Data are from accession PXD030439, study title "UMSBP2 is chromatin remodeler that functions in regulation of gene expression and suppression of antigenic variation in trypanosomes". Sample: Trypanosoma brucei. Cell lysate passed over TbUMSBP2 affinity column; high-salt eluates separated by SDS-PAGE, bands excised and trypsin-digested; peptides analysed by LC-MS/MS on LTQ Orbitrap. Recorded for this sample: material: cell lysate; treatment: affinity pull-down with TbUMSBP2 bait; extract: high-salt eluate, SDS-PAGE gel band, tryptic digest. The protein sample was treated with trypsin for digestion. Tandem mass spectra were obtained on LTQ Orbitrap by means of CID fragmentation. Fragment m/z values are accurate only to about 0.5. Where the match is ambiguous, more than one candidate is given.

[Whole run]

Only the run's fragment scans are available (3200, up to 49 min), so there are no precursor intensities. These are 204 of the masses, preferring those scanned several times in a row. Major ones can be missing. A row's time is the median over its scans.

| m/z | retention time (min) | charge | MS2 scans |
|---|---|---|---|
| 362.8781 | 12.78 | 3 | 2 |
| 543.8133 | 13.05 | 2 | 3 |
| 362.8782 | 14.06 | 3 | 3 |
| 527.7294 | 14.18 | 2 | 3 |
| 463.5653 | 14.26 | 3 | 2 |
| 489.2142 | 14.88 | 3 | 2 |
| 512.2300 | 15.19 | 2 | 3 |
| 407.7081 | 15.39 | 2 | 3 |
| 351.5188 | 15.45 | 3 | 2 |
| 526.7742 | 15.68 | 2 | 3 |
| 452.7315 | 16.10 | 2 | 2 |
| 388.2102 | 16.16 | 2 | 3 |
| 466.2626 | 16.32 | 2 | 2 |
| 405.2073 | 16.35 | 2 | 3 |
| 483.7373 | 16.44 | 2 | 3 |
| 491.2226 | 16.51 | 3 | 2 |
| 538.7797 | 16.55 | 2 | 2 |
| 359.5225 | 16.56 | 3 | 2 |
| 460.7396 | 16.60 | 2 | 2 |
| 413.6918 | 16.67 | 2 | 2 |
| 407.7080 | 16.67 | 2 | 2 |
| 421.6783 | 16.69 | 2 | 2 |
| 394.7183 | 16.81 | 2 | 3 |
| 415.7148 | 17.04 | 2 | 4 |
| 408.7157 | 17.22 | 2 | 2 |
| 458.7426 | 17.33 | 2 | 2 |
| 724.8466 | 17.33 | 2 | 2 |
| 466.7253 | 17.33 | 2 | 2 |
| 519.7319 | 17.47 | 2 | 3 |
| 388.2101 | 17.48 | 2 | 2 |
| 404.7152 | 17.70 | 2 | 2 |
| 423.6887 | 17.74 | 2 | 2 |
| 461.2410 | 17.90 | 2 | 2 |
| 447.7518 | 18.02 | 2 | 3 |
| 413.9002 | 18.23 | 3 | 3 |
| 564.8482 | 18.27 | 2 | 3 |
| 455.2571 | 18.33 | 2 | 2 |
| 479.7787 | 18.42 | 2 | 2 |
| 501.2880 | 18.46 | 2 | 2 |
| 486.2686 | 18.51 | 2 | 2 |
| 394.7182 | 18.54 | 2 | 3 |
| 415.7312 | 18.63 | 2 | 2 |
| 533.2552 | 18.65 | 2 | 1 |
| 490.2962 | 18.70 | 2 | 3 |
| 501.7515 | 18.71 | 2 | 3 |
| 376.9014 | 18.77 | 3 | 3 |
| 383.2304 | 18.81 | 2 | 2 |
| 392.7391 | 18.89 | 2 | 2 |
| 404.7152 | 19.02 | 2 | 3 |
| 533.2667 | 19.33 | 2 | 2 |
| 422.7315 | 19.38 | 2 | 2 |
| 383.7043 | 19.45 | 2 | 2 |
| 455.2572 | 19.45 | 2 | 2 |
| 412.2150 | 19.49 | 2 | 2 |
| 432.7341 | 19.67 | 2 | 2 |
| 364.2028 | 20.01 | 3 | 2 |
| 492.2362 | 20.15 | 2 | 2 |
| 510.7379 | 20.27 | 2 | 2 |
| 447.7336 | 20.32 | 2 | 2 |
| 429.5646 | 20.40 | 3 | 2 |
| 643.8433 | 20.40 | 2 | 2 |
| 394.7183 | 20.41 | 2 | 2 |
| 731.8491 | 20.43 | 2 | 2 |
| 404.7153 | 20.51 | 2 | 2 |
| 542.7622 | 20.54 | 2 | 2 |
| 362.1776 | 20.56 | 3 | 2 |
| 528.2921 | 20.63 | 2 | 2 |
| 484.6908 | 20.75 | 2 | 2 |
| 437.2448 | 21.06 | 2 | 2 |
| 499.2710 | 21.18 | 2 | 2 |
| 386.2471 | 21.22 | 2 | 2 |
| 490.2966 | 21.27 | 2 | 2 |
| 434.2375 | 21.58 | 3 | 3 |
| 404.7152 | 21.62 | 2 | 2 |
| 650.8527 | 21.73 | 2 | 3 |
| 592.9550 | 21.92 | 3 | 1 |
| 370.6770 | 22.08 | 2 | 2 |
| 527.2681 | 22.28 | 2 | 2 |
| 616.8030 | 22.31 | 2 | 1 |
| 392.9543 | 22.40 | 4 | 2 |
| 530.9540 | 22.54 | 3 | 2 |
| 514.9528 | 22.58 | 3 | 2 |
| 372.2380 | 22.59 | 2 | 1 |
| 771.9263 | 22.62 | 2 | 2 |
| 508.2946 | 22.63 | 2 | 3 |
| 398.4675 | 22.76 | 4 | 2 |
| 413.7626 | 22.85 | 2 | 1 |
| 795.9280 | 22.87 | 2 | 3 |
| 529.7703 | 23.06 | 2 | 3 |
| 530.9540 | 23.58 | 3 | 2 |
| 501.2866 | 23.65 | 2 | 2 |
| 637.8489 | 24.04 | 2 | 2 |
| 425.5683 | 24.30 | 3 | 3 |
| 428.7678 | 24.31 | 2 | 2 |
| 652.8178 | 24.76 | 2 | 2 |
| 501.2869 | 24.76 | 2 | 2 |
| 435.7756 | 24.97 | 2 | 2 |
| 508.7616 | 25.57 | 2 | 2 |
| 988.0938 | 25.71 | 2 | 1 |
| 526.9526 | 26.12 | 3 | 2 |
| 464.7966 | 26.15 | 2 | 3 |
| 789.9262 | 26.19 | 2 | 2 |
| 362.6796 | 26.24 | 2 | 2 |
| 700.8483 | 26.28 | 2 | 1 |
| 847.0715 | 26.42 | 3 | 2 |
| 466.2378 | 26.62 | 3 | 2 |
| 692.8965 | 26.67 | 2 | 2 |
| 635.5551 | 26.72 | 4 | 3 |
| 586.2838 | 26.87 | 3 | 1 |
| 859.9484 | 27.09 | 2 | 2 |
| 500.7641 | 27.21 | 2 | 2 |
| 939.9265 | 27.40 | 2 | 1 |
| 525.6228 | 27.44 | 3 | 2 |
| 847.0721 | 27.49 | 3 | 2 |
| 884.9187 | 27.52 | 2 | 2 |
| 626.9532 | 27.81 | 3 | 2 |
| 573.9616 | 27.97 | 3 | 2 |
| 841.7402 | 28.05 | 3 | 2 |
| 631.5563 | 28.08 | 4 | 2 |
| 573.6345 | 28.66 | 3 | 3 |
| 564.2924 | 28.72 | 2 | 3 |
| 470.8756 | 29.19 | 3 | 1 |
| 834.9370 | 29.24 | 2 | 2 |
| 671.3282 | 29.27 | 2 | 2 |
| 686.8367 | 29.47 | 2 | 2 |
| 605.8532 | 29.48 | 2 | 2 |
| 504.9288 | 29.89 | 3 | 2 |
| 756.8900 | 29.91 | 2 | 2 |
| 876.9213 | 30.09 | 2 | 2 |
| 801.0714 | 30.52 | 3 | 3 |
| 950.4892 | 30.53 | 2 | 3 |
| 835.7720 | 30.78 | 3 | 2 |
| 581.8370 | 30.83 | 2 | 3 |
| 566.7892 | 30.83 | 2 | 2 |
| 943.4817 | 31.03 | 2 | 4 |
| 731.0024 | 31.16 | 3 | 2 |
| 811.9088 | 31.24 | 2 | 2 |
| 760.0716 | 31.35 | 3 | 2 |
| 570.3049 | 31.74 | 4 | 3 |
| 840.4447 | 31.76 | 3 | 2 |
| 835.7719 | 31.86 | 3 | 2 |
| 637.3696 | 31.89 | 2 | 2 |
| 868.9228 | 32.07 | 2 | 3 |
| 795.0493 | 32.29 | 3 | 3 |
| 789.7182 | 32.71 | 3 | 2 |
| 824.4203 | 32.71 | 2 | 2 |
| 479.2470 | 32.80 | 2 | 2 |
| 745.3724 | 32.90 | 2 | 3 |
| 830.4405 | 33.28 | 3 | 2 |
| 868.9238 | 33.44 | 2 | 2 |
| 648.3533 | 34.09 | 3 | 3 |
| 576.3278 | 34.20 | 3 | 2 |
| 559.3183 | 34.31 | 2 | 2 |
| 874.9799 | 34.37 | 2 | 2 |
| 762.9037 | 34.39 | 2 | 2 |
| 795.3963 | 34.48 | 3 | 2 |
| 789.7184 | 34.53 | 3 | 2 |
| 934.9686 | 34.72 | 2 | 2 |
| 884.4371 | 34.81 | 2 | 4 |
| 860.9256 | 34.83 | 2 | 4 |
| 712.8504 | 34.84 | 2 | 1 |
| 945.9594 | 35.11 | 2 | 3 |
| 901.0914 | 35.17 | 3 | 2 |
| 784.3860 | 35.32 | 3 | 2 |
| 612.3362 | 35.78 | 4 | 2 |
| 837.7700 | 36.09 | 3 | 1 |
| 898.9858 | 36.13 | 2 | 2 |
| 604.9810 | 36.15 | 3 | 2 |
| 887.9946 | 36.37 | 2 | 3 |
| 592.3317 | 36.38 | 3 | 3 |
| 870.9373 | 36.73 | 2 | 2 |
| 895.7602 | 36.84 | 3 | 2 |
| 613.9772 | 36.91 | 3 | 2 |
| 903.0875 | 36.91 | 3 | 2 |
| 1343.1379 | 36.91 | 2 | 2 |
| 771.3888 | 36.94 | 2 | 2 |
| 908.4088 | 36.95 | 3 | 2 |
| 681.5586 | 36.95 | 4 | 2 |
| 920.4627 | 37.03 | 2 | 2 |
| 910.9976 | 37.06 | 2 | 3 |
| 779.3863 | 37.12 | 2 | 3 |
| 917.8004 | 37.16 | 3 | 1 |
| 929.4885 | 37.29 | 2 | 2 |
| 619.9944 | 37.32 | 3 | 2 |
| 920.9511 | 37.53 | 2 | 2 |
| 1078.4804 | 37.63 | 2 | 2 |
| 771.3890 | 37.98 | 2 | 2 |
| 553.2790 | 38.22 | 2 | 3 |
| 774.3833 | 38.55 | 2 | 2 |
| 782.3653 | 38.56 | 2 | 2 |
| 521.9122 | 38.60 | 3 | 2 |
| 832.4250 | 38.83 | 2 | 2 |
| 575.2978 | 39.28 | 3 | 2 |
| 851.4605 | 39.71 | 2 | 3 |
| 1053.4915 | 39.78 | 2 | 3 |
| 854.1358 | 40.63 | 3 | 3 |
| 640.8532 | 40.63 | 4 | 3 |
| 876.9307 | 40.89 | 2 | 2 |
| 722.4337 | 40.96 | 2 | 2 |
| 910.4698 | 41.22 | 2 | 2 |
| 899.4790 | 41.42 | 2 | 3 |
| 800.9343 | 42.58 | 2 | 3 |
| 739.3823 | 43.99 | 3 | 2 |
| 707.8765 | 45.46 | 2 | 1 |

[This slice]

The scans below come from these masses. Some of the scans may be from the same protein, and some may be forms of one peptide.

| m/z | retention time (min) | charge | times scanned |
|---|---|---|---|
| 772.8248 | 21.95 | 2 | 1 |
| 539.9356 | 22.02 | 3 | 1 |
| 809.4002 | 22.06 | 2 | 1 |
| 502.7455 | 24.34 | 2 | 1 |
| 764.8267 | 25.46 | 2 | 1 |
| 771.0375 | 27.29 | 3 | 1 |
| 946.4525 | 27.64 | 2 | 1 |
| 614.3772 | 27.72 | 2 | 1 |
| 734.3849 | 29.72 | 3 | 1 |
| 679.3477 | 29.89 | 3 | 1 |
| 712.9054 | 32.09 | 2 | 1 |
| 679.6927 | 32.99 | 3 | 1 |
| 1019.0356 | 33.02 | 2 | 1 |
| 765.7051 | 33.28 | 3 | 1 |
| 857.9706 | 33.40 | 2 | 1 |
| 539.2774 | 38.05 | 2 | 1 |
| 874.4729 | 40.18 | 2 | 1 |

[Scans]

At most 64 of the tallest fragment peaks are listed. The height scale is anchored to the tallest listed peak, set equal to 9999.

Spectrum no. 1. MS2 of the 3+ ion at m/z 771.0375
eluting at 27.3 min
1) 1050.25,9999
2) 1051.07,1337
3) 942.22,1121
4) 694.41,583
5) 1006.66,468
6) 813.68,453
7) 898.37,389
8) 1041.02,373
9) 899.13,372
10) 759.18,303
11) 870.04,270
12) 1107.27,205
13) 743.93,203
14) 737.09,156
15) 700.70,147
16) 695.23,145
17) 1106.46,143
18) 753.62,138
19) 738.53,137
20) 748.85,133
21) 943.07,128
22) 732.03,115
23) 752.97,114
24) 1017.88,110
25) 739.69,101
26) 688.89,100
Sequence: VISESGIEEVM(+15.99)ESDKADDITK
Reliability: 90%
Labelled peaks: 1050.25 -> y19 2+; 942.22 -> y17 2+; 1006.66 -> y18 2+; 813.68 -> y14 2+; 898.37 -> y16 2+; 1041.02 -> y19-H2O 2+; 870.04 -> y15 2+

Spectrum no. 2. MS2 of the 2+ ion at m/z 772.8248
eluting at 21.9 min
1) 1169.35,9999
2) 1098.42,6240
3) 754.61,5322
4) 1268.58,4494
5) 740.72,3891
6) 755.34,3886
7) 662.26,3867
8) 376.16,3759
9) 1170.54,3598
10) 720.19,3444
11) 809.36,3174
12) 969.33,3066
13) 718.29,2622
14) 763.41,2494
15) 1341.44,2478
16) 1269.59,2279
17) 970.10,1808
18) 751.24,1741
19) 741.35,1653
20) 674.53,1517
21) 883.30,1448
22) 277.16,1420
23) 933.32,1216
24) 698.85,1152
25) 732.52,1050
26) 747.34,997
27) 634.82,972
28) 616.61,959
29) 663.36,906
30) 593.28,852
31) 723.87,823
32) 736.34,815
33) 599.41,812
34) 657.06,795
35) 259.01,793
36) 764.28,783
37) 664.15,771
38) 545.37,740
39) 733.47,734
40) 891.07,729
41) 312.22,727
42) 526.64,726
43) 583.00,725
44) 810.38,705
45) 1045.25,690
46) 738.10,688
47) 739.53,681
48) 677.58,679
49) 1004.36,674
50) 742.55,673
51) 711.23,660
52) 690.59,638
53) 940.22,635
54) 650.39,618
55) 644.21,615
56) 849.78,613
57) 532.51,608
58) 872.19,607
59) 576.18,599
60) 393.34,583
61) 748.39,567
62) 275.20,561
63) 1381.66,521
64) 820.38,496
Sequence: M(+15.99)EVAEC(+57.02)FGNDTAGK
Reliability: 99%
Labelled peaks: 1169.35 -> b10 or y11; 1098.42 -> y10; 1268.58 -> y12; 662.26 -> y7; 376.16 -> y4 or b3; 809.36 -> y8; 969.33 -> y9; 718.29 -> b6-H2O; 1341.44 -> b12; 1269.59 -> y12 isotope; 883.30 -> b7; 277.16 -> b2; 634.82 -> y12 2+; 663.36 -> y7 isotope; 736.34 -> b6; 259.01 -> b2-H2O; 810.38 -> y8 isotope; 940.22 -> b8; 644.21 -> y7-H2O; 576.18 -> b5; 275.20 -> y3

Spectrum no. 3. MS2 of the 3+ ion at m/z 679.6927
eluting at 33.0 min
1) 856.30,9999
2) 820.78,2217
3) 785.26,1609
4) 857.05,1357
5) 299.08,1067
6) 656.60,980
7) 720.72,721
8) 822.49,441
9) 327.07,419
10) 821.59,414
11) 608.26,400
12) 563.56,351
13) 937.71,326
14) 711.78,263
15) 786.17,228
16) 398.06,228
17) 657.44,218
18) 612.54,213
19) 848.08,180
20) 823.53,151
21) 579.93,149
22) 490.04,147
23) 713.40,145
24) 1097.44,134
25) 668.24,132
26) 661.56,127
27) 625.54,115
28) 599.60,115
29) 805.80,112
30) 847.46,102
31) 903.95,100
Sequence: YYAAEQGEFRPLPVLQR
Reliability: 99%
Labelled peaks: 856.30 -> y15 2+; 820.78 -> y14 2+; 785.26 -> y13 2+; 299.08 -> a2; 656.60 -> y11 2+ or b11 2+; 720.72 -> y12 2+; 822.49 -> y7; 327.07 -> b2; 608.26 -> b10 2+; 563.56 -> y9 2+; 937.71 -> y16 2+; 398.06 -> b3; 612.54 -> y5; 823.53 -> y7 isotope

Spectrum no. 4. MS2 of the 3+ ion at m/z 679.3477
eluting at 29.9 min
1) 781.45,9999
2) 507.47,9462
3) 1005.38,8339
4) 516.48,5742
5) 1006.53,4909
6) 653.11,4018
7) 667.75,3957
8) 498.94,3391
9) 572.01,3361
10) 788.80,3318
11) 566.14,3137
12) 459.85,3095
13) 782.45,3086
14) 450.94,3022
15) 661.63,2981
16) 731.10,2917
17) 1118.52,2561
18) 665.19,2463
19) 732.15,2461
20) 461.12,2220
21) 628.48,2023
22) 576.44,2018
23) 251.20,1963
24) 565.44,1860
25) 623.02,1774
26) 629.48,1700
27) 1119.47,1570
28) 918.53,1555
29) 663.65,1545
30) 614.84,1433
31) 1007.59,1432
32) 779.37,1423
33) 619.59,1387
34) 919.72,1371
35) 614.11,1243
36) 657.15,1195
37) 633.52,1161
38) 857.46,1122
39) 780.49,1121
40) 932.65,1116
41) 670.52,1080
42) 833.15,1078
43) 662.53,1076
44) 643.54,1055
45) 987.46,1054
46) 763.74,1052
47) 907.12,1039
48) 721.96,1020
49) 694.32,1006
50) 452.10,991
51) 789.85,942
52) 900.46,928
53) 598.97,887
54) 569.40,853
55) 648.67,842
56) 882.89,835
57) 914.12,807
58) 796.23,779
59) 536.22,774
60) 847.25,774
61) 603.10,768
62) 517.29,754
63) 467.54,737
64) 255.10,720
Sequence: (-17.03)-QLVHDGVSADLHSGTYVVR
Reliability: 99%
Labelled peaks: 781.45 -> y7; 1005.38 -> b10; 516.48 -> y9 2+; 1006.53 -> b10 isotope; 653.11 -> y12 2+; 572.01 -> y16 3+; 788.80 -> y15 2+; 459.85 -> y8 2+; 782.45 -> y7 isotope; 731.10 -> y14 2+; 1118.52 -> b11; 461.12 -> b4; 628.48 -> b12 2+; 1119.47 -> b11 isotope; 918.53 -> y8; 694.32 -> y6; 900.46 -> y8-H2O; 536.22 -> y4; 467.54 -> b14 3+

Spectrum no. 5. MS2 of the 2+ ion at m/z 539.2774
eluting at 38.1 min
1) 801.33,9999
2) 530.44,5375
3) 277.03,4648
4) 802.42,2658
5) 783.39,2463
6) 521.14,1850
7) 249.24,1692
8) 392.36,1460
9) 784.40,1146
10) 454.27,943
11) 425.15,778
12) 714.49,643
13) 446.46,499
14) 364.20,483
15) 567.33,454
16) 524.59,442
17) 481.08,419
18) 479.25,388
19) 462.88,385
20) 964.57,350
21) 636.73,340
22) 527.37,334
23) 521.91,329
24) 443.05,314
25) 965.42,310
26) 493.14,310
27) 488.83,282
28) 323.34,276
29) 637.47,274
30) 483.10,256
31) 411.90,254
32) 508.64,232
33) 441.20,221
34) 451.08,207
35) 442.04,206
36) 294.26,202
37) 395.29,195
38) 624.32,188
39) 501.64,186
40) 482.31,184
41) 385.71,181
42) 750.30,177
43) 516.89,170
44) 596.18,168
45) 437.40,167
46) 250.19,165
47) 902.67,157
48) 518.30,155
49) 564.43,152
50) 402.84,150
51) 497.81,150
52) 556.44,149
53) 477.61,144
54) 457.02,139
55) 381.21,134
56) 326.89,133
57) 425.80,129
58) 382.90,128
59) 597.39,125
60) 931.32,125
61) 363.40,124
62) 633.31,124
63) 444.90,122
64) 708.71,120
Sequence: LYSFLC(+57.02)FK
Reliability: 99%
Labelled peaks: 801.33 -> y6; 530.44 -> precursor-H2O 2+; 277.03 -> b2; 802.42 -> y6 isotope; 783.39 -> y6-H2O; 249.24 -> a2; 392.36 -> y6-H2O 2+; 454.27 -> y3; 714.49 -> y5; 364.20 -> b3; 567.33 -> y4; 964.57 -> y7; 493.14 -> b4-H2O; 294.26 -> y2

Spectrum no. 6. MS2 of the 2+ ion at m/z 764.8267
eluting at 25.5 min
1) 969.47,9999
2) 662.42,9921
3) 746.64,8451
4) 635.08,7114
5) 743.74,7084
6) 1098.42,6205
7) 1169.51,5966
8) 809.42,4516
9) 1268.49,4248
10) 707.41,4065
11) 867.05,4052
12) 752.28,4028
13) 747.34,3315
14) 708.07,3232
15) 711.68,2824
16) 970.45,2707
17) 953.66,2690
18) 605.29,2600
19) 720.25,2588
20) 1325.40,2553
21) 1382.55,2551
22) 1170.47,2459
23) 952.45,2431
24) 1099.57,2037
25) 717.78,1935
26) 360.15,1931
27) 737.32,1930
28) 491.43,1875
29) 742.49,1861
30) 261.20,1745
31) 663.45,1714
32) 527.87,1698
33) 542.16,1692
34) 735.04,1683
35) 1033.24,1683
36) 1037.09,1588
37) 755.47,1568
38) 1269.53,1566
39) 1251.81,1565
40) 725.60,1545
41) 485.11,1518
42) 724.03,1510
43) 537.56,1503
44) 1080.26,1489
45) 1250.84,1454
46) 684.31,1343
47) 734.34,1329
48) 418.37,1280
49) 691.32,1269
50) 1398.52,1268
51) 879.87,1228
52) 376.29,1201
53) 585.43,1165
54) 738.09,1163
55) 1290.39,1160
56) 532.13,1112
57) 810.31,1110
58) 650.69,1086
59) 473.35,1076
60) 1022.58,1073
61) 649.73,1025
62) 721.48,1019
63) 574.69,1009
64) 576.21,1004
Relative to scan 2, the neutral mass is about 16.00 Da lighter. Recurring here: that scan's y7, y8, y9, y10, y12 and y12 2+. Moved by the same mass: scan 2's b2 to 261.20, b6 to 720.25, b12 to 1325.40.
Sequence: MEVAEC(+57.02)FGNDTAGK
Reliability: 99%
Labelled peaks: 969.47 -> y9; 662.42 -> y7; 635.08 -> y12 2+; 1098.42 -> y10; 1169.51 -> y11; 809.42 -> y8; 1268.49 -> y12; 970.45 -> y9 isotope; 605.29 -> y6; 720.25 -> b6; 1325.40 -> b12; 1382.55 -> b13; 1170.47 -> y11 isotope; 1099.57 -> y10 isotope; 360.15 -> b3; 261.20 -> b2; 663.45 -> y7 isotope; 542.16 -> b5-H2O; 1269.53 -> y12 isotope; 485.11 -> y9 2+; 376.29 -> y4; 585.43 -> y11 2+; 810.31 -> y8 isotope

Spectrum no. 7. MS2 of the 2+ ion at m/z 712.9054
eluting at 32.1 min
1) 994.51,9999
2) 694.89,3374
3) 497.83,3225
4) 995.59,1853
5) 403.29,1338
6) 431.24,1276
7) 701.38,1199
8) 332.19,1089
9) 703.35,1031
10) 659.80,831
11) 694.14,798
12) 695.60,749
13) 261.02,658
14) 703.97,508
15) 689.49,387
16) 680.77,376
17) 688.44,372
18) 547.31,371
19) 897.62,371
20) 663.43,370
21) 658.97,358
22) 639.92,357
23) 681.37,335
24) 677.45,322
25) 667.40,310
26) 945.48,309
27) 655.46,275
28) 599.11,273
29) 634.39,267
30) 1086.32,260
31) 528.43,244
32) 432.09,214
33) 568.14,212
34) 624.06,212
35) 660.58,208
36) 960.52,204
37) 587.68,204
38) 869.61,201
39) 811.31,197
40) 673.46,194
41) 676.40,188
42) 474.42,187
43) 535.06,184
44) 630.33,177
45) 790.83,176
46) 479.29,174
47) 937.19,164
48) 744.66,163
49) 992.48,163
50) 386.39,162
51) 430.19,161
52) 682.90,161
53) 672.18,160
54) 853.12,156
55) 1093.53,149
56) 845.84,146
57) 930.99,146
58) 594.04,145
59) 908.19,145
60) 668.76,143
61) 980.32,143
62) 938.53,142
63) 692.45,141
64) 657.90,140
Sequence: FLAVPPVPPTVC(+57.02)K
Reliability: 70%
Labelled peaks: 994.51 -> y9; 497.83 -> y9 2+; 995.59 -> y9 isotope; 403.29 -> a4; 431.24 -> b4; 701.38 -> y6; 332.19 -> b3; 261.02 -> b2; 703.97 -> precursor-H2O 2+; 547.31 -> y10 2+; 528.43 -> b5; 432.09 -> b4 isotope

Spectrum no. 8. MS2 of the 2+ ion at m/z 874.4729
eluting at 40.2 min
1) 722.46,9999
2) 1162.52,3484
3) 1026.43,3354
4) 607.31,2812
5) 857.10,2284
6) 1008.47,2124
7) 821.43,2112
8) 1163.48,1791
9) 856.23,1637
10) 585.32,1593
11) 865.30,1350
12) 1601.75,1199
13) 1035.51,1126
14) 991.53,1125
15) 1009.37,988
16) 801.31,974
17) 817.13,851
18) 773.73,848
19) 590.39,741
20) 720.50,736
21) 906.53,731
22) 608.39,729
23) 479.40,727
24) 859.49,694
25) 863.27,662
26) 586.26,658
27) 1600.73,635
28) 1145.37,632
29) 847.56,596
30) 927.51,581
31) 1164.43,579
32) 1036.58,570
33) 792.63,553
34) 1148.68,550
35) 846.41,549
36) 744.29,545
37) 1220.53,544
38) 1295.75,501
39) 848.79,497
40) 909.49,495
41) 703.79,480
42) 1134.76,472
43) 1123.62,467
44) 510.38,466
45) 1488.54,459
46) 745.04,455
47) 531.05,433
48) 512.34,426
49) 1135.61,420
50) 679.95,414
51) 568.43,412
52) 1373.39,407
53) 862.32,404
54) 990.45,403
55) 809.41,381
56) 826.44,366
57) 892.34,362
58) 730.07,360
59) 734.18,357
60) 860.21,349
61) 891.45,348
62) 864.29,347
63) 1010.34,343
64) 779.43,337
Sequence: TVLDVNDGLVPLFAM(+15.99)K
Reliability: 90%
Labelled peaks: 722.46 -> y6; 1026.43 -> b10; 607.31 -> y5-H2O; 1008.47 -> b10-H2O; 821.43 -> y7; 865.30 -> precursor-H2O 2+; 1601.75 -> b15; 991.53 -> y9; 1009.37 -> b10-H2O isotope; 608.39 -> y5-H2O isotope; 927.51 -> b9; 1220.53 -> y11; 909.49 -> b9-H2O; 1123.62 -> b11; 510.38 -> b5-H2O; 512.34 -> y4

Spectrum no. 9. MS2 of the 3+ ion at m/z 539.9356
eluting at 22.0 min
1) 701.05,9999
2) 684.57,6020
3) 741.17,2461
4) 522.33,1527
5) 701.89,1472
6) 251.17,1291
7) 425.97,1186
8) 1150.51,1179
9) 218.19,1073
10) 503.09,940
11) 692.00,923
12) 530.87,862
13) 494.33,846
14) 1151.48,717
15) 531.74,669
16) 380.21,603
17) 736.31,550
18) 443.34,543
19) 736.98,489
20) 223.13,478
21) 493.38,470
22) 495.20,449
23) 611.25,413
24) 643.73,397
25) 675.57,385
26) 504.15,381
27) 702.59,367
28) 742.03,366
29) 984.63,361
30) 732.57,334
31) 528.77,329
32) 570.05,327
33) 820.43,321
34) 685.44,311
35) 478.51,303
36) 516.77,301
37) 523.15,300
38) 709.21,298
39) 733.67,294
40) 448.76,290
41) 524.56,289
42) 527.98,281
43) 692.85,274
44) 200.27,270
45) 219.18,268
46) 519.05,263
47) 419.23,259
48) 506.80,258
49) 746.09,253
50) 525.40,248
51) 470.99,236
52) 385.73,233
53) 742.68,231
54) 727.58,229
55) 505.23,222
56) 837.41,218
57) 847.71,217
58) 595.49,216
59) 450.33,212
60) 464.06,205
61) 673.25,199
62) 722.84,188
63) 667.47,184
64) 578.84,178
Sequence: HLFTDRDVTAEDAK
Reliability: 99%
Labelled peaks: 701.05 -> b12 2+; 684.57 -> y12 2+; 741.17 -> y13 2+; 251.17 -> b2; 218.19 -> y2; 503.09 -> y9 2+; 692.00 -> b12-H2O 2+; 380.21 -> b3-H2O; 736.31 -> b13 2+; 443.34 -> b7 2+; 223.13 -> a2; 984.63 -> b8

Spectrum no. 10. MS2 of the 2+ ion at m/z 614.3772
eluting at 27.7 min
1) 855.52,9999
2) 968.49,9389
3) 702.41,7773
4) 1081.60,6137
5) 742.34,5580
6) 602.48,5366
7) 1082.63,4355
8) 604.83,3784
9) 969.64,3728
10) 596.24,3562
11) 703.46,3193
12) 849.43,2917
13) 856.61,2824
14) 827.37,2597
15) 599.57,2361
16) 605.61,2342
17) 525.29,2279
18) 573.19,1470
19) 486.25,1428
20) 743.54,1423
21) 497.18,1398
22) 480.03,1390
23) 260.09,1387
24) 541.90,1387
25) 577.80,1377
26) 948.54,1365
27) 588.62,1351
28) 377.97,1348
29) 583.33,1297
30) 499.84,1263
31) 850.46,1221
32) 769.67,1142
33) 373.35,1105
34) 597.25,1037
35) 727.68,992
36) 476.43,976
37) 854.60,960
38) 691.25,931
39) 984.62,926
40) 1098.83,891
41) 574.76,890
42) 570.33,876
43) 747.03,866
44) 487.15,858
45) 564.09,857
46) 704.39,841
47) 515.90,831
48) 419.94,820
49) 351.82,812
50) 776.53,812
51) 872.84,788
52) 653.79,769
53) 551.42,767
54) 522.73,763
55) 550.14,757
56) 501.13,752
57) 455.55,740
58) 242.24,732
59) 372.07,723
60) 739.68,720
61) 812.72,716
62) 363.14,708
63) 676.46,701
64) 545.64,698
Sequence: SRIENAAILLK
Reliability: 99%
Labelled peaks: 855.52 -> b8; 968.49 -> b9; 1081.60 -> b10; 742.34 -> y7 or b7; 1082.63 -> b10 isotope; 969.64 -> b9 isotope; 856.61 -> b8 isotope; 486.25 -> b4 or y4; 260.09 -> y2; 583.33 -> b5-NH3; 373.35 -> y3; 984.62 -> y9; 242.24 -> y2-H2O

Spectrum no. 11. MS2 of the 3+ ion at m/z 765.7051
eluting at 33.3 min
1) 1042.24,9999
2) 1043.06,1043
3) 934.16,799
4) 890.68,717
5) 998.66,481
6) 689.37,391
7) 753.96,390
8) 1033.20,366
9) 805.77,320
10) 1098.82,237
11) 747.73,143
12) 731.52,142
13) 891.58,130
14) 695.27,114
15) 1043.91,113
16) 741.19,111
Against scan 1, this peptide measures about 16.00 Da lighter. Shifted by that mass, divided by the ion's charge: that scan's y14 2+ to 805.77, y16 2+ to 890.68, y17 2+ to 934.16, y18 2+ to 998.66, y19 2+ to 1042.24.
Sequence: VISESGIEEVMESDKADDITK
Reliability: 90%
Labelled peaks: 1042.24 -> y19 2+; 934.16 -> y17 2+; 890.68 -> y16 2+; 998.66 -> y18 2+; 1033.20 -> y19-H2O 2+; 805.77 -> y14 2+; 1098.82 -> y20 2+

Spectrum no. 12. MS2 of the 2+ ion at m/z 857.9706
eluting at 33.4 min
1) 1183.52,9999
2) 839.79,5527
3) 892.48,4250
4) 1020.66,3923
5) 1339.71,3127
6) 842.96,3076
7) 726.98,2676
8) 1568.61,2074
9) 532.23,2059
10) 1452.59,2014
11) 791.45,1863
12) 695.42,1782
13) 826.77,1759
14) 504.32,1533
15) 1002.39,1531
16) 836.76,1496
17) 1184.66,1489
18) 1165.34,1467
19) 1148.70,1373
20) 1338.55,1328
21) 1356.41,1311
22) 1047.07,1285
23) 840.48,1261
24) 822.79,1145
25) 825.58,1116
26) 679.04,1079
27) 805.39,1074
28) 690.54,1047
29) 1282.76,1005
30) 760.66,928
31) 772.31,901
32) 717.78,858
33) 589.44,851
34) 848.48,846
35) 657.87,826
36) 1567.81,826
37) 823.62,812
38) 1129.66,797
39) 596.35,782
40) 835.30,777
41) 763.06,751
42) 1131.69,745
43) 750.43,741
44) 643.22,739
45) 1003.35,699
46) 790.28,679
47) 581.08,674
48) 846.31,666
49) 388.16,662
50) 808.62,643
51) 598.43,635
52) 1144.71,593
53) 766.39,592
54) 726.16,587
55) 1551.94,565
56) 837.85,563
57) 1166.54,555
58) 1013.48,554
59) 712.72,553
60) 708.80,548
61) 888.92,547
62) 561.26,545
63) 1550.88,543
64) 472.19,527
Sequence: VYLGVYQTTTTELVK
Reliability: 99%
Labelled peaks: 1183.52 -> y10; 892.48 -> y8; 1020.66 -> y9; 1339.71 -> y12; 726.98 -> y13 2+; 1568.61 -> b14; 532.23 -> b5; 1452.59 -> y13 or b13-NH3; 791.45 -> y7; 695.42 -> b6; 504.32 -> a5; 1184.66 -> y10 isotope; 1338.55 -> b12-H2O; 1356.41 -> b12; 805.39 -> b7-H2O; 690.54 -> y6; 1282.76 -> y11; 589.44 -> y5; 808.62 -> y14 2+; 1551.94 -> b14-NH3; 1550.88 -> b14-H2O

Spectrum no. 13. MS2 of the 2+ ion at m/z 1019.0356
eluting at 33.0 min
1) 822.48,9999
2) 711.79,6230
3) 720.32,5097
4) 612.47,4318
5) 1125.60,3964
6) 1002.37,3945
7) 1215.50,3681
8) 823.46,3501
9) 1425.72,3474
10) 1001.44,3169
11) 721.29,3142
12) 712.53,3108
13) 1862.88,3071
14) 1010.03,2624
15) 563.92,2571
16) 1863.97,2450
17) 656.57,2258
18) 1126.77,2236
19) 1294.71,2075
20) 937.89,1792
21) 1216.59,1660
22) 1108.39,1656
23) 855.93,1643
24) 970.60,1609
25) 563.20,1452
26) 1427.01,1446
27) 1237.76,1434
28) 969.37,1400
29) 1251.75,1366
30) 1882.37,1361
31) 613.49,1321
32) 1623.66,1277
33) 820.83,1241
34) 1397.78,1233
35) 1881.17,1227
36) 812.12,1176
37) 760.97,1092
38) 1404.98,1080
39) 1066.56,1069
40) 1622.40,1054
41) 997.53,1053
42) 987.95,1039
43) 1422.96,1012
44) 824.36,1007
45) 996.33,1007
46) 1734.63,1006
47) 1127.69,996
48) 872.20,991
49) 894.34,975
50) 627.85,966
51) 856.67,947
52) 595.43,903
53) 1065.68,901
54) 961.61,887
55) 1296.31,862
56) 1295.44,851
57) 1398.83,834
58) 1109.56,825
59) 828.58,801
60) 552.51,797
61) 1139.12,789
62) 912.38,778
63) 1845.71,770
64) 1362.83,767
Same neutral mass as scan 3, at another charge and at about the same time. Recurring here: scan 3's y5, y7, y12 2+ and y15 2+.
Sequence: YYAAEQGEFRPLPVLQR
Reliability: 99%
Labelled peaks: 822.48 -> y7; 720.32 -> y12 2+; 612.47 -> y5; 1125.60 -> y9; 1215.50 -> b10; 823.46 -> y7 isotope; 1425.72 -> b12; 1862.88 -> b16; 1010.03 -> precursor-H2O 2+; 1863.97 -> b16 isotope; 656.57 -> y11 2+; 1126.77 -> y9 isotope; 1294.71 -> y11-NH3; 1216.59 -> b10 isotope; 855.93 -> y15 2+; 1237.76 -> y10-NH3; 613.49 -> y5 isotope; 894.34 -> b8-H2O; 627.85 -> y10 2+; 961.61 -> y8-NH3; 1296.31 -> b11-NH3 isotope; 1295.44 -> b11-NH3; 912.38 -> b8; 1845.71 -> b16-NH3

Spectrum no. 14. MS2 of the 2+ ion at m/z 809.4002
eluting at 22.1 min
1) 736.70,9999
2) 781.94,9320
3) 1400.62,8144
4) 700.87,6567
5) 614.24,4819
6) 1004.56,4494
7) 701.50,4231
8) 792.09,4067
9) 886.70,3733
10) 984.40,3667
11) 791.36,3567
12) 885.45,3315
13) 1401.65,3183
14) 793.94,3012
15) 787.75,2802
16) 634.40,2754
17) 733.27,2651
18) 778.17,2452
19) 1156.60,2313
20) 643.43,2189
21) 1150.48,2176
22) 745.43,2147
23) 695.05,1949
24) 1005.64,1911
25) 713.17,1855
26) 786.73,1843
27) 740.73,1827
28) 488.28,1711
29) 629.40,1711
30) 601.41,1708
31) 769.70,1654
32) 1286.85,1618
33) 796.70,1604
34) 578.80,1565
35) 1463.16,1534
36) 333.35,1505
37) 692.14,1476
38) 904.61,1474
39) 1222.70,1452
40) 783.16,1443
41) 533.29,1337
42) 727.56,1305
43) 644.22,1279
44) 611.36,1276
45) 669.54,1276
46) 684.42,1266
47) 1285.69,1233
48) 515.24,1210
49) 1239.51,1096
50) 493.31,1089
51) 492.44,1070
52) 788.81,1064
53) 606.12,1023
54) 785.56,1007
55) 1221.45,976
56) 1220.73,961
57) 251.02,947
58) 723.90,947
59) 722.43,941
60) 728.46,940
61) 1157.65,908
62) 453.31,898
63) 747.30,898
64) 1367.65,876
The same neutral mass as scan 9, at another charge and at about the same time. Shared peaks include that scan's b2, b8, b12 2+, b13 2+ and y12 2+.
Sequence: HLFTDRDVTAEDAK
Reliability: 99%
Labelled peaks: 736.70 -> b13 2+; 1400.62 -> b12; 700.87 -> b12 2+; 614.24 -> b5; 1004.56 -> y9; 984.40 -> b8; 885.45 -> b7; 1401.65 -> b12 isotope; 634.40 -> y6; 733.27 -> y7; 1156.60 -> b10; 643.43 -> b11 2+; 1005.64 -> y9 isotope; 333.35 -> y3; 533.29 -> y5; 684.42 -> y12 2+; 1285.69 -> b11; 515.24 -> y5-H2O; 1220.73 -> y11; 251.02 -> b2; 1157.65 -> b10 isotope; 1367.65 -> y12

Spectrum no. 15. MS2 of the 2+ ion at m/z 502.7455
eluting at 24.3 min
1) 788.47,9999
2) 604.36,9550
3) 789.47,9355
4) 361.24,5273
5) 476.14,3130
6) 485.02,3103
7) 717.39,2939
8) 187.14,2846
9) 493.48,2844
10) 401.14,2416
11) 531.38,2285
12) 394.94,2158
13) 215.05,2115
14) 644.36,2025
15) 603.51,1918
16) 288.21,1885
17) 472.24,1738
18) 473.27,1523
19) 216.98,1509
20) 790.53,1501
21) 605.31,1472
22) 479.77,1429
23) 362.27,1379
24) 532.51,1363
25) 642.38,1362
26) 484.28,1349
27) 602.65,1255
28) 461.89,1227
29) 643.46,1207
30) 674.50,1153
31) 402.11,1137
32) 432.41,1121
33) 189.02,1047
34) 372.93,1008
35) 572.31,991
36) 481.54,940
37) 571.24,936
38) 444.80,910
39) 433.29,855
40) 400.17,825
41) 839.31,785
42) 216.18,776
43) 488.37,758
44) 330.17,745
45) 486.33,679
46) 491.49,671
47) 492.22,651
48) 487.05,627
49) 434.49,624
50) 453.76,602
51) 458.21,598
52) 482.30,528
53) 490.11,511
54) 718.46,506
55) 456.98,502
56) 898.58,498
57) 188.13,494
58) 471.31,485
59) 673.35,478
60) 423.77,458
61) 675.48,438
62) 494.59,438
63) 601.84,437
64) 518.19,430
Sequence: SEAIQDWR
Reliability: 99%
Labelled peaks: 788.47 -> y6; 604.36 -> y4; 361.24 -> y2; 476.14 -> y3; 717.39 -> y5; 401.14 -> b4; 394.94 -> y6 2+; 644.36 -> b6; 288.21 -> b3; 216.98 -> b2; 605.31 -> y4 isotope; 362.27 -> y2 isotope; 189.02 -> a2; 458.21 -> y3-H2O; 718.46 -> y5 isotope

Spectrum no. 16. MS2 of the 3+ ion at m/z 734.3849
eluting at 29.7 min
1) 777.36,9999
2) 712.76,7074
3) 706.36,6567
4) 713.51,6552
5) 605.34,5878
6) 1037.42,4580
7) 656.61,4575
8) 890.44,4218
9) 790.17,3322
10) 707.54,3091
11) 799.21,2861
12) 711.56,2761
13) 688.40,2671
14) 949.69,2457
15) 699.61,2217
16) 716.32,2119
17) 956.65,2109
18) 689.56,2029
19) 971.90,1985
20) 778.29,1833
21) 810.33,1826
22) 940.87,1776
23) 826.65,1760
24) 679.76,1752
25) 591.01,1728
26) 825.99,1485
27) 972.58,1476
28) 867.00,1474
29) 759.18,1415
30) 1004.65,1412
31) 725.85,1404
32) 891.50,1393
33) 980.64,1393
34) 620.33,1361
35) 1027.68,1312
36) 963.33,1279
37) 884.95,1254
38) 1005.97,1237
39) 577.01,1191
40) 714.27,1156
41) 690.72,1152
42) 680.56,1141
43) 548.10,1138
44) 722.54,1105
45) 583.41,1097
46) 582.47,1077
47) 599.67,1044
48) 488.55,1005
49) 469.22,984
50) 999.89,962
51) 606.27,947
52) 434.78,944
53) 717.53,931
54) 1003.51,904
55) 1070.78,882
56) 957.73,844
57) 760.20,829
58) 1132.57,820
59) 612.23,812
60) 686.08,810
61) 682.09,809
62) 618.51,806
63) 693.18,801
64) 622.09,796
Sequence: KLQVLEDDKELLATGDEER
Reliability: 99%
Labelled peaks: 777.36 -> y7; 712.76 -> b12 2+; 706.36 -> y6; 605.34 -> y5; 1037.42 -> y18 2+; 656.61 -> b11 2+; 890.44 -> y8; 790.17 -> b14-H2O 2+; 707.54 -> y6 isotope; 799.21 -> b14 2+; 711.56 -> b6; 688.40 -> y12 2+ or y6-H2O; 949.69 -> b17 2+; 778.29 -> y7 isotope; 867.00 -> y15 2+; 891.50 -> y8 isotope; 980.64 -> y17 2+; 884.95 -> b16 2+; 582.47 -> b5; 606.27 -> y5 isotope; 1003.51 -> y9; 1132.57 -> y10; 622.09 -> y11-H2O 2+

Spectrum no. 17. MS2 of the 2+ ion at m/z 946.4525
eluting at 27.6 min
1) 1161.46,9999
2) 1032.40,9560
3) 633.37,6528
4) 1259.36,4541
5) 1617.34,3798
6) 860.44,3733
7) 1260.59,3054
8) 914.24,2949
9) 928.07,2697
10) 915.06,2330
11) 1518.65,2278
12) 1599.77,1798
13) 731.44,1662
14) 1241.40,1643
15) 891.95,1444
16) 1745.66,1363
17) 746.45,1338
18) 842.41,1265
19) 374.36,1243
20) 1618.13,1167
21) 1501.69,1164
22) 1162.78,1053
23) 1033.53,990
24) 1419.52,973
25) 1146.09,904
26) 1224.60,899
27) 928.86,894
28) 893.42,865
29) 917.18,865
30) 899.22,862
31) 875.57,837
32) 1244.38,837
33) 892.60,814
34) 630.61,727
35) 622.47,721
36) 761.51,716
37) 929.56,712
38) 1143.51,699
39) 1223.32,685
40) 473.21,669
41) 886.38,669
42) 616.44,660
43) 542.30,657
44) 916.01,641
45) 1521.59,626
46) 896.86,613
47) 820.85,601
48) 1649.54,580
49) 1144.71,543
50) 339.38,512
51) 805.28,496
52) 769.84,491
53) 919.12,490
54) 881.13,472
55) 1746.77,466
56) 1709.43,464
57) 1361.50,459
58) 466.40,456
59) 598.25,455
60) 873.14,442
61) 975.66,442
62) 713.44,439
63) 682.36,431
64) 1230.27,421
Sequence: AALDC(+57.02)TVEGDNIC(+57.02)VVQK
Reliability: 99%
Labelled peaks: 1161.46 -> y10; 1032.40 -> y9 or b10; 633.37 -> y5; 1259.36 -> b12; 860.44 -> y7 or b8; 1260.59 -> y11; 1518.65 -> b14; 1599.77 -> b15-H2O; 731.44 -> b7; 1241.40 -> b12-H2O; 1745.66 -> b16; 746.45 -> y6; 842.41 -> y7-H2O or b8-H2O; 374.36 -> y3; 1501.69 -> b14-NH3; 1419.52 -> b13; 917.18 -> b9; 899.22 -> b9-H2O; 875.57 -> y15 2+; 761.51 -> y13 2+; 1143.51 -> y10-H2O; 473.21 -> y4; 616.44 -> y5-NH3; 1521.59 -> y13; 1746.77 -> b16 isotope; 1361.50 -> y12; 975.66 -> y8; 713.44 -> b7-H2O

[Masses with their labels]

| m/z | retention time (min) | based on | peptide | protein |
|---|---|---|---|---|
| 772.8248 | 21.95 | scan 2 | M(+15.99)EVAEC(+57.02)FGNDTAGK | Eukaryotic translation initiation factor 3 subunit L (Q38BD7) |
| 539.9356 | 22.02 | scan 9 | HLFTDRDVTAEDAK | Eukaryotic translation initiation factor 3 subunit L (Q38BD7) |
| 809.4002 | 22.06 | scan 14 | HLFTDRDVTAEDAK | Eukaryotic translation initiation factor 3 subunit L (Q38BD7) |
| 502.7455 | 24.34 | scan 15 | SEAIQDWR | Intraflagellar transport protein 57/55 (Q389K8) |
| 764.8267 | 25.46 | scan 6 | MEVAEC(+57.02)FGNDTAGK | Eukaryotic translation initiation factor 3 subunit L (Q38BD7) |
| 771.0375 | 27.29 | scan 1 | VISESGIEEVM(+15.99)ESDKADDITK | Eukaryotic translation initiation factor 3 subunit L (Q38BD7) |
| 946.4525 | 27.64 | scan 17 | AALDC(+57.02)TVEGDNIC(+57.02)VVQK | Eukaryotic translation initiation factor 3 subunit L (Q38BD7) |
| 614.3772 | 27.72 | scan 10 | SRIENAAILLK | Intraflagellar transport protein 57/55 (Q389K8) |
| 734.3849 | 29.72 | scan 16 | KLQVLEDDKELLATGDEER | Eukaryotic translation initiation factor 3 subunit L (Q38BD7) |
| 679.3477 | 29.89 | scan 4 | (-17.03)-QLVHDGVSADLHSGTYVVR | Eukaryotic translation initiation factor 3 subunit L (Q38BD7) |
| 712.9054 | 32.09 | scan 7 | FLAVPPVPPTVC(+57.02)K (uncertain) | Eukaryotic translation initiation factor 3 subunit L (Q38BD7), if the peptide is right |
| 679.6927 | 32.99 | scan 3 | YYAAEQGEFRPLPVLQR | Eukaryotic translation initiation factor 3 subunit L (Q38BD7) |
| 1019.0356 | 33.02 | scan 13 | YYAAEQGEFRPLPVLQR | Eukaryotic translation initiation factor 3 subunit L (Q38BD7) |
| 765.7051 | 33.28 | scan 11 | VISESGIEEVMESDKADDITK | Eukaryotic translation initiation factor 3 subunit L (Q38BD7) |
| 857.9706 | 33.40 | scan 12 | VYLGVYQTTTTELVK | Eukaryotic translation initiation factor 3 subunit L (Q38BD7) |
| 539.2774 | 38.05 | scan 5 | LYSFLC(+57.02)FK | Eukaryotic translation initiation factor 3 subunit L (Q38BD7) |
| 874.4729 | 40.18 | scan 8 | TVLDVNDGLVPLFAM(+15.99)K | Eukaryotic translation initiation factor 3 subunit L (Q38BD7) |

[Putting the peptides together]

- Scans 1, 2, 3, 4, 5, 6, 8, 9, 11, 12, 13, 14, 16 and 17: 10 peptides of Eukaryotic translation initiation factor 3 subunit L (Tb10.70.2570, Q38BD7). These scans cover residues 49-101, 162-182, 308-326, 377-407 and 412-447 of its 488 residues. Scan 7 may belong here too.
- Scans 10 and 15: 2 peptides of Intraflagellar transport protein 57/55 (Tb10.26.0670, Q389K8). These scans cover residues 237-255 of its 413 residues.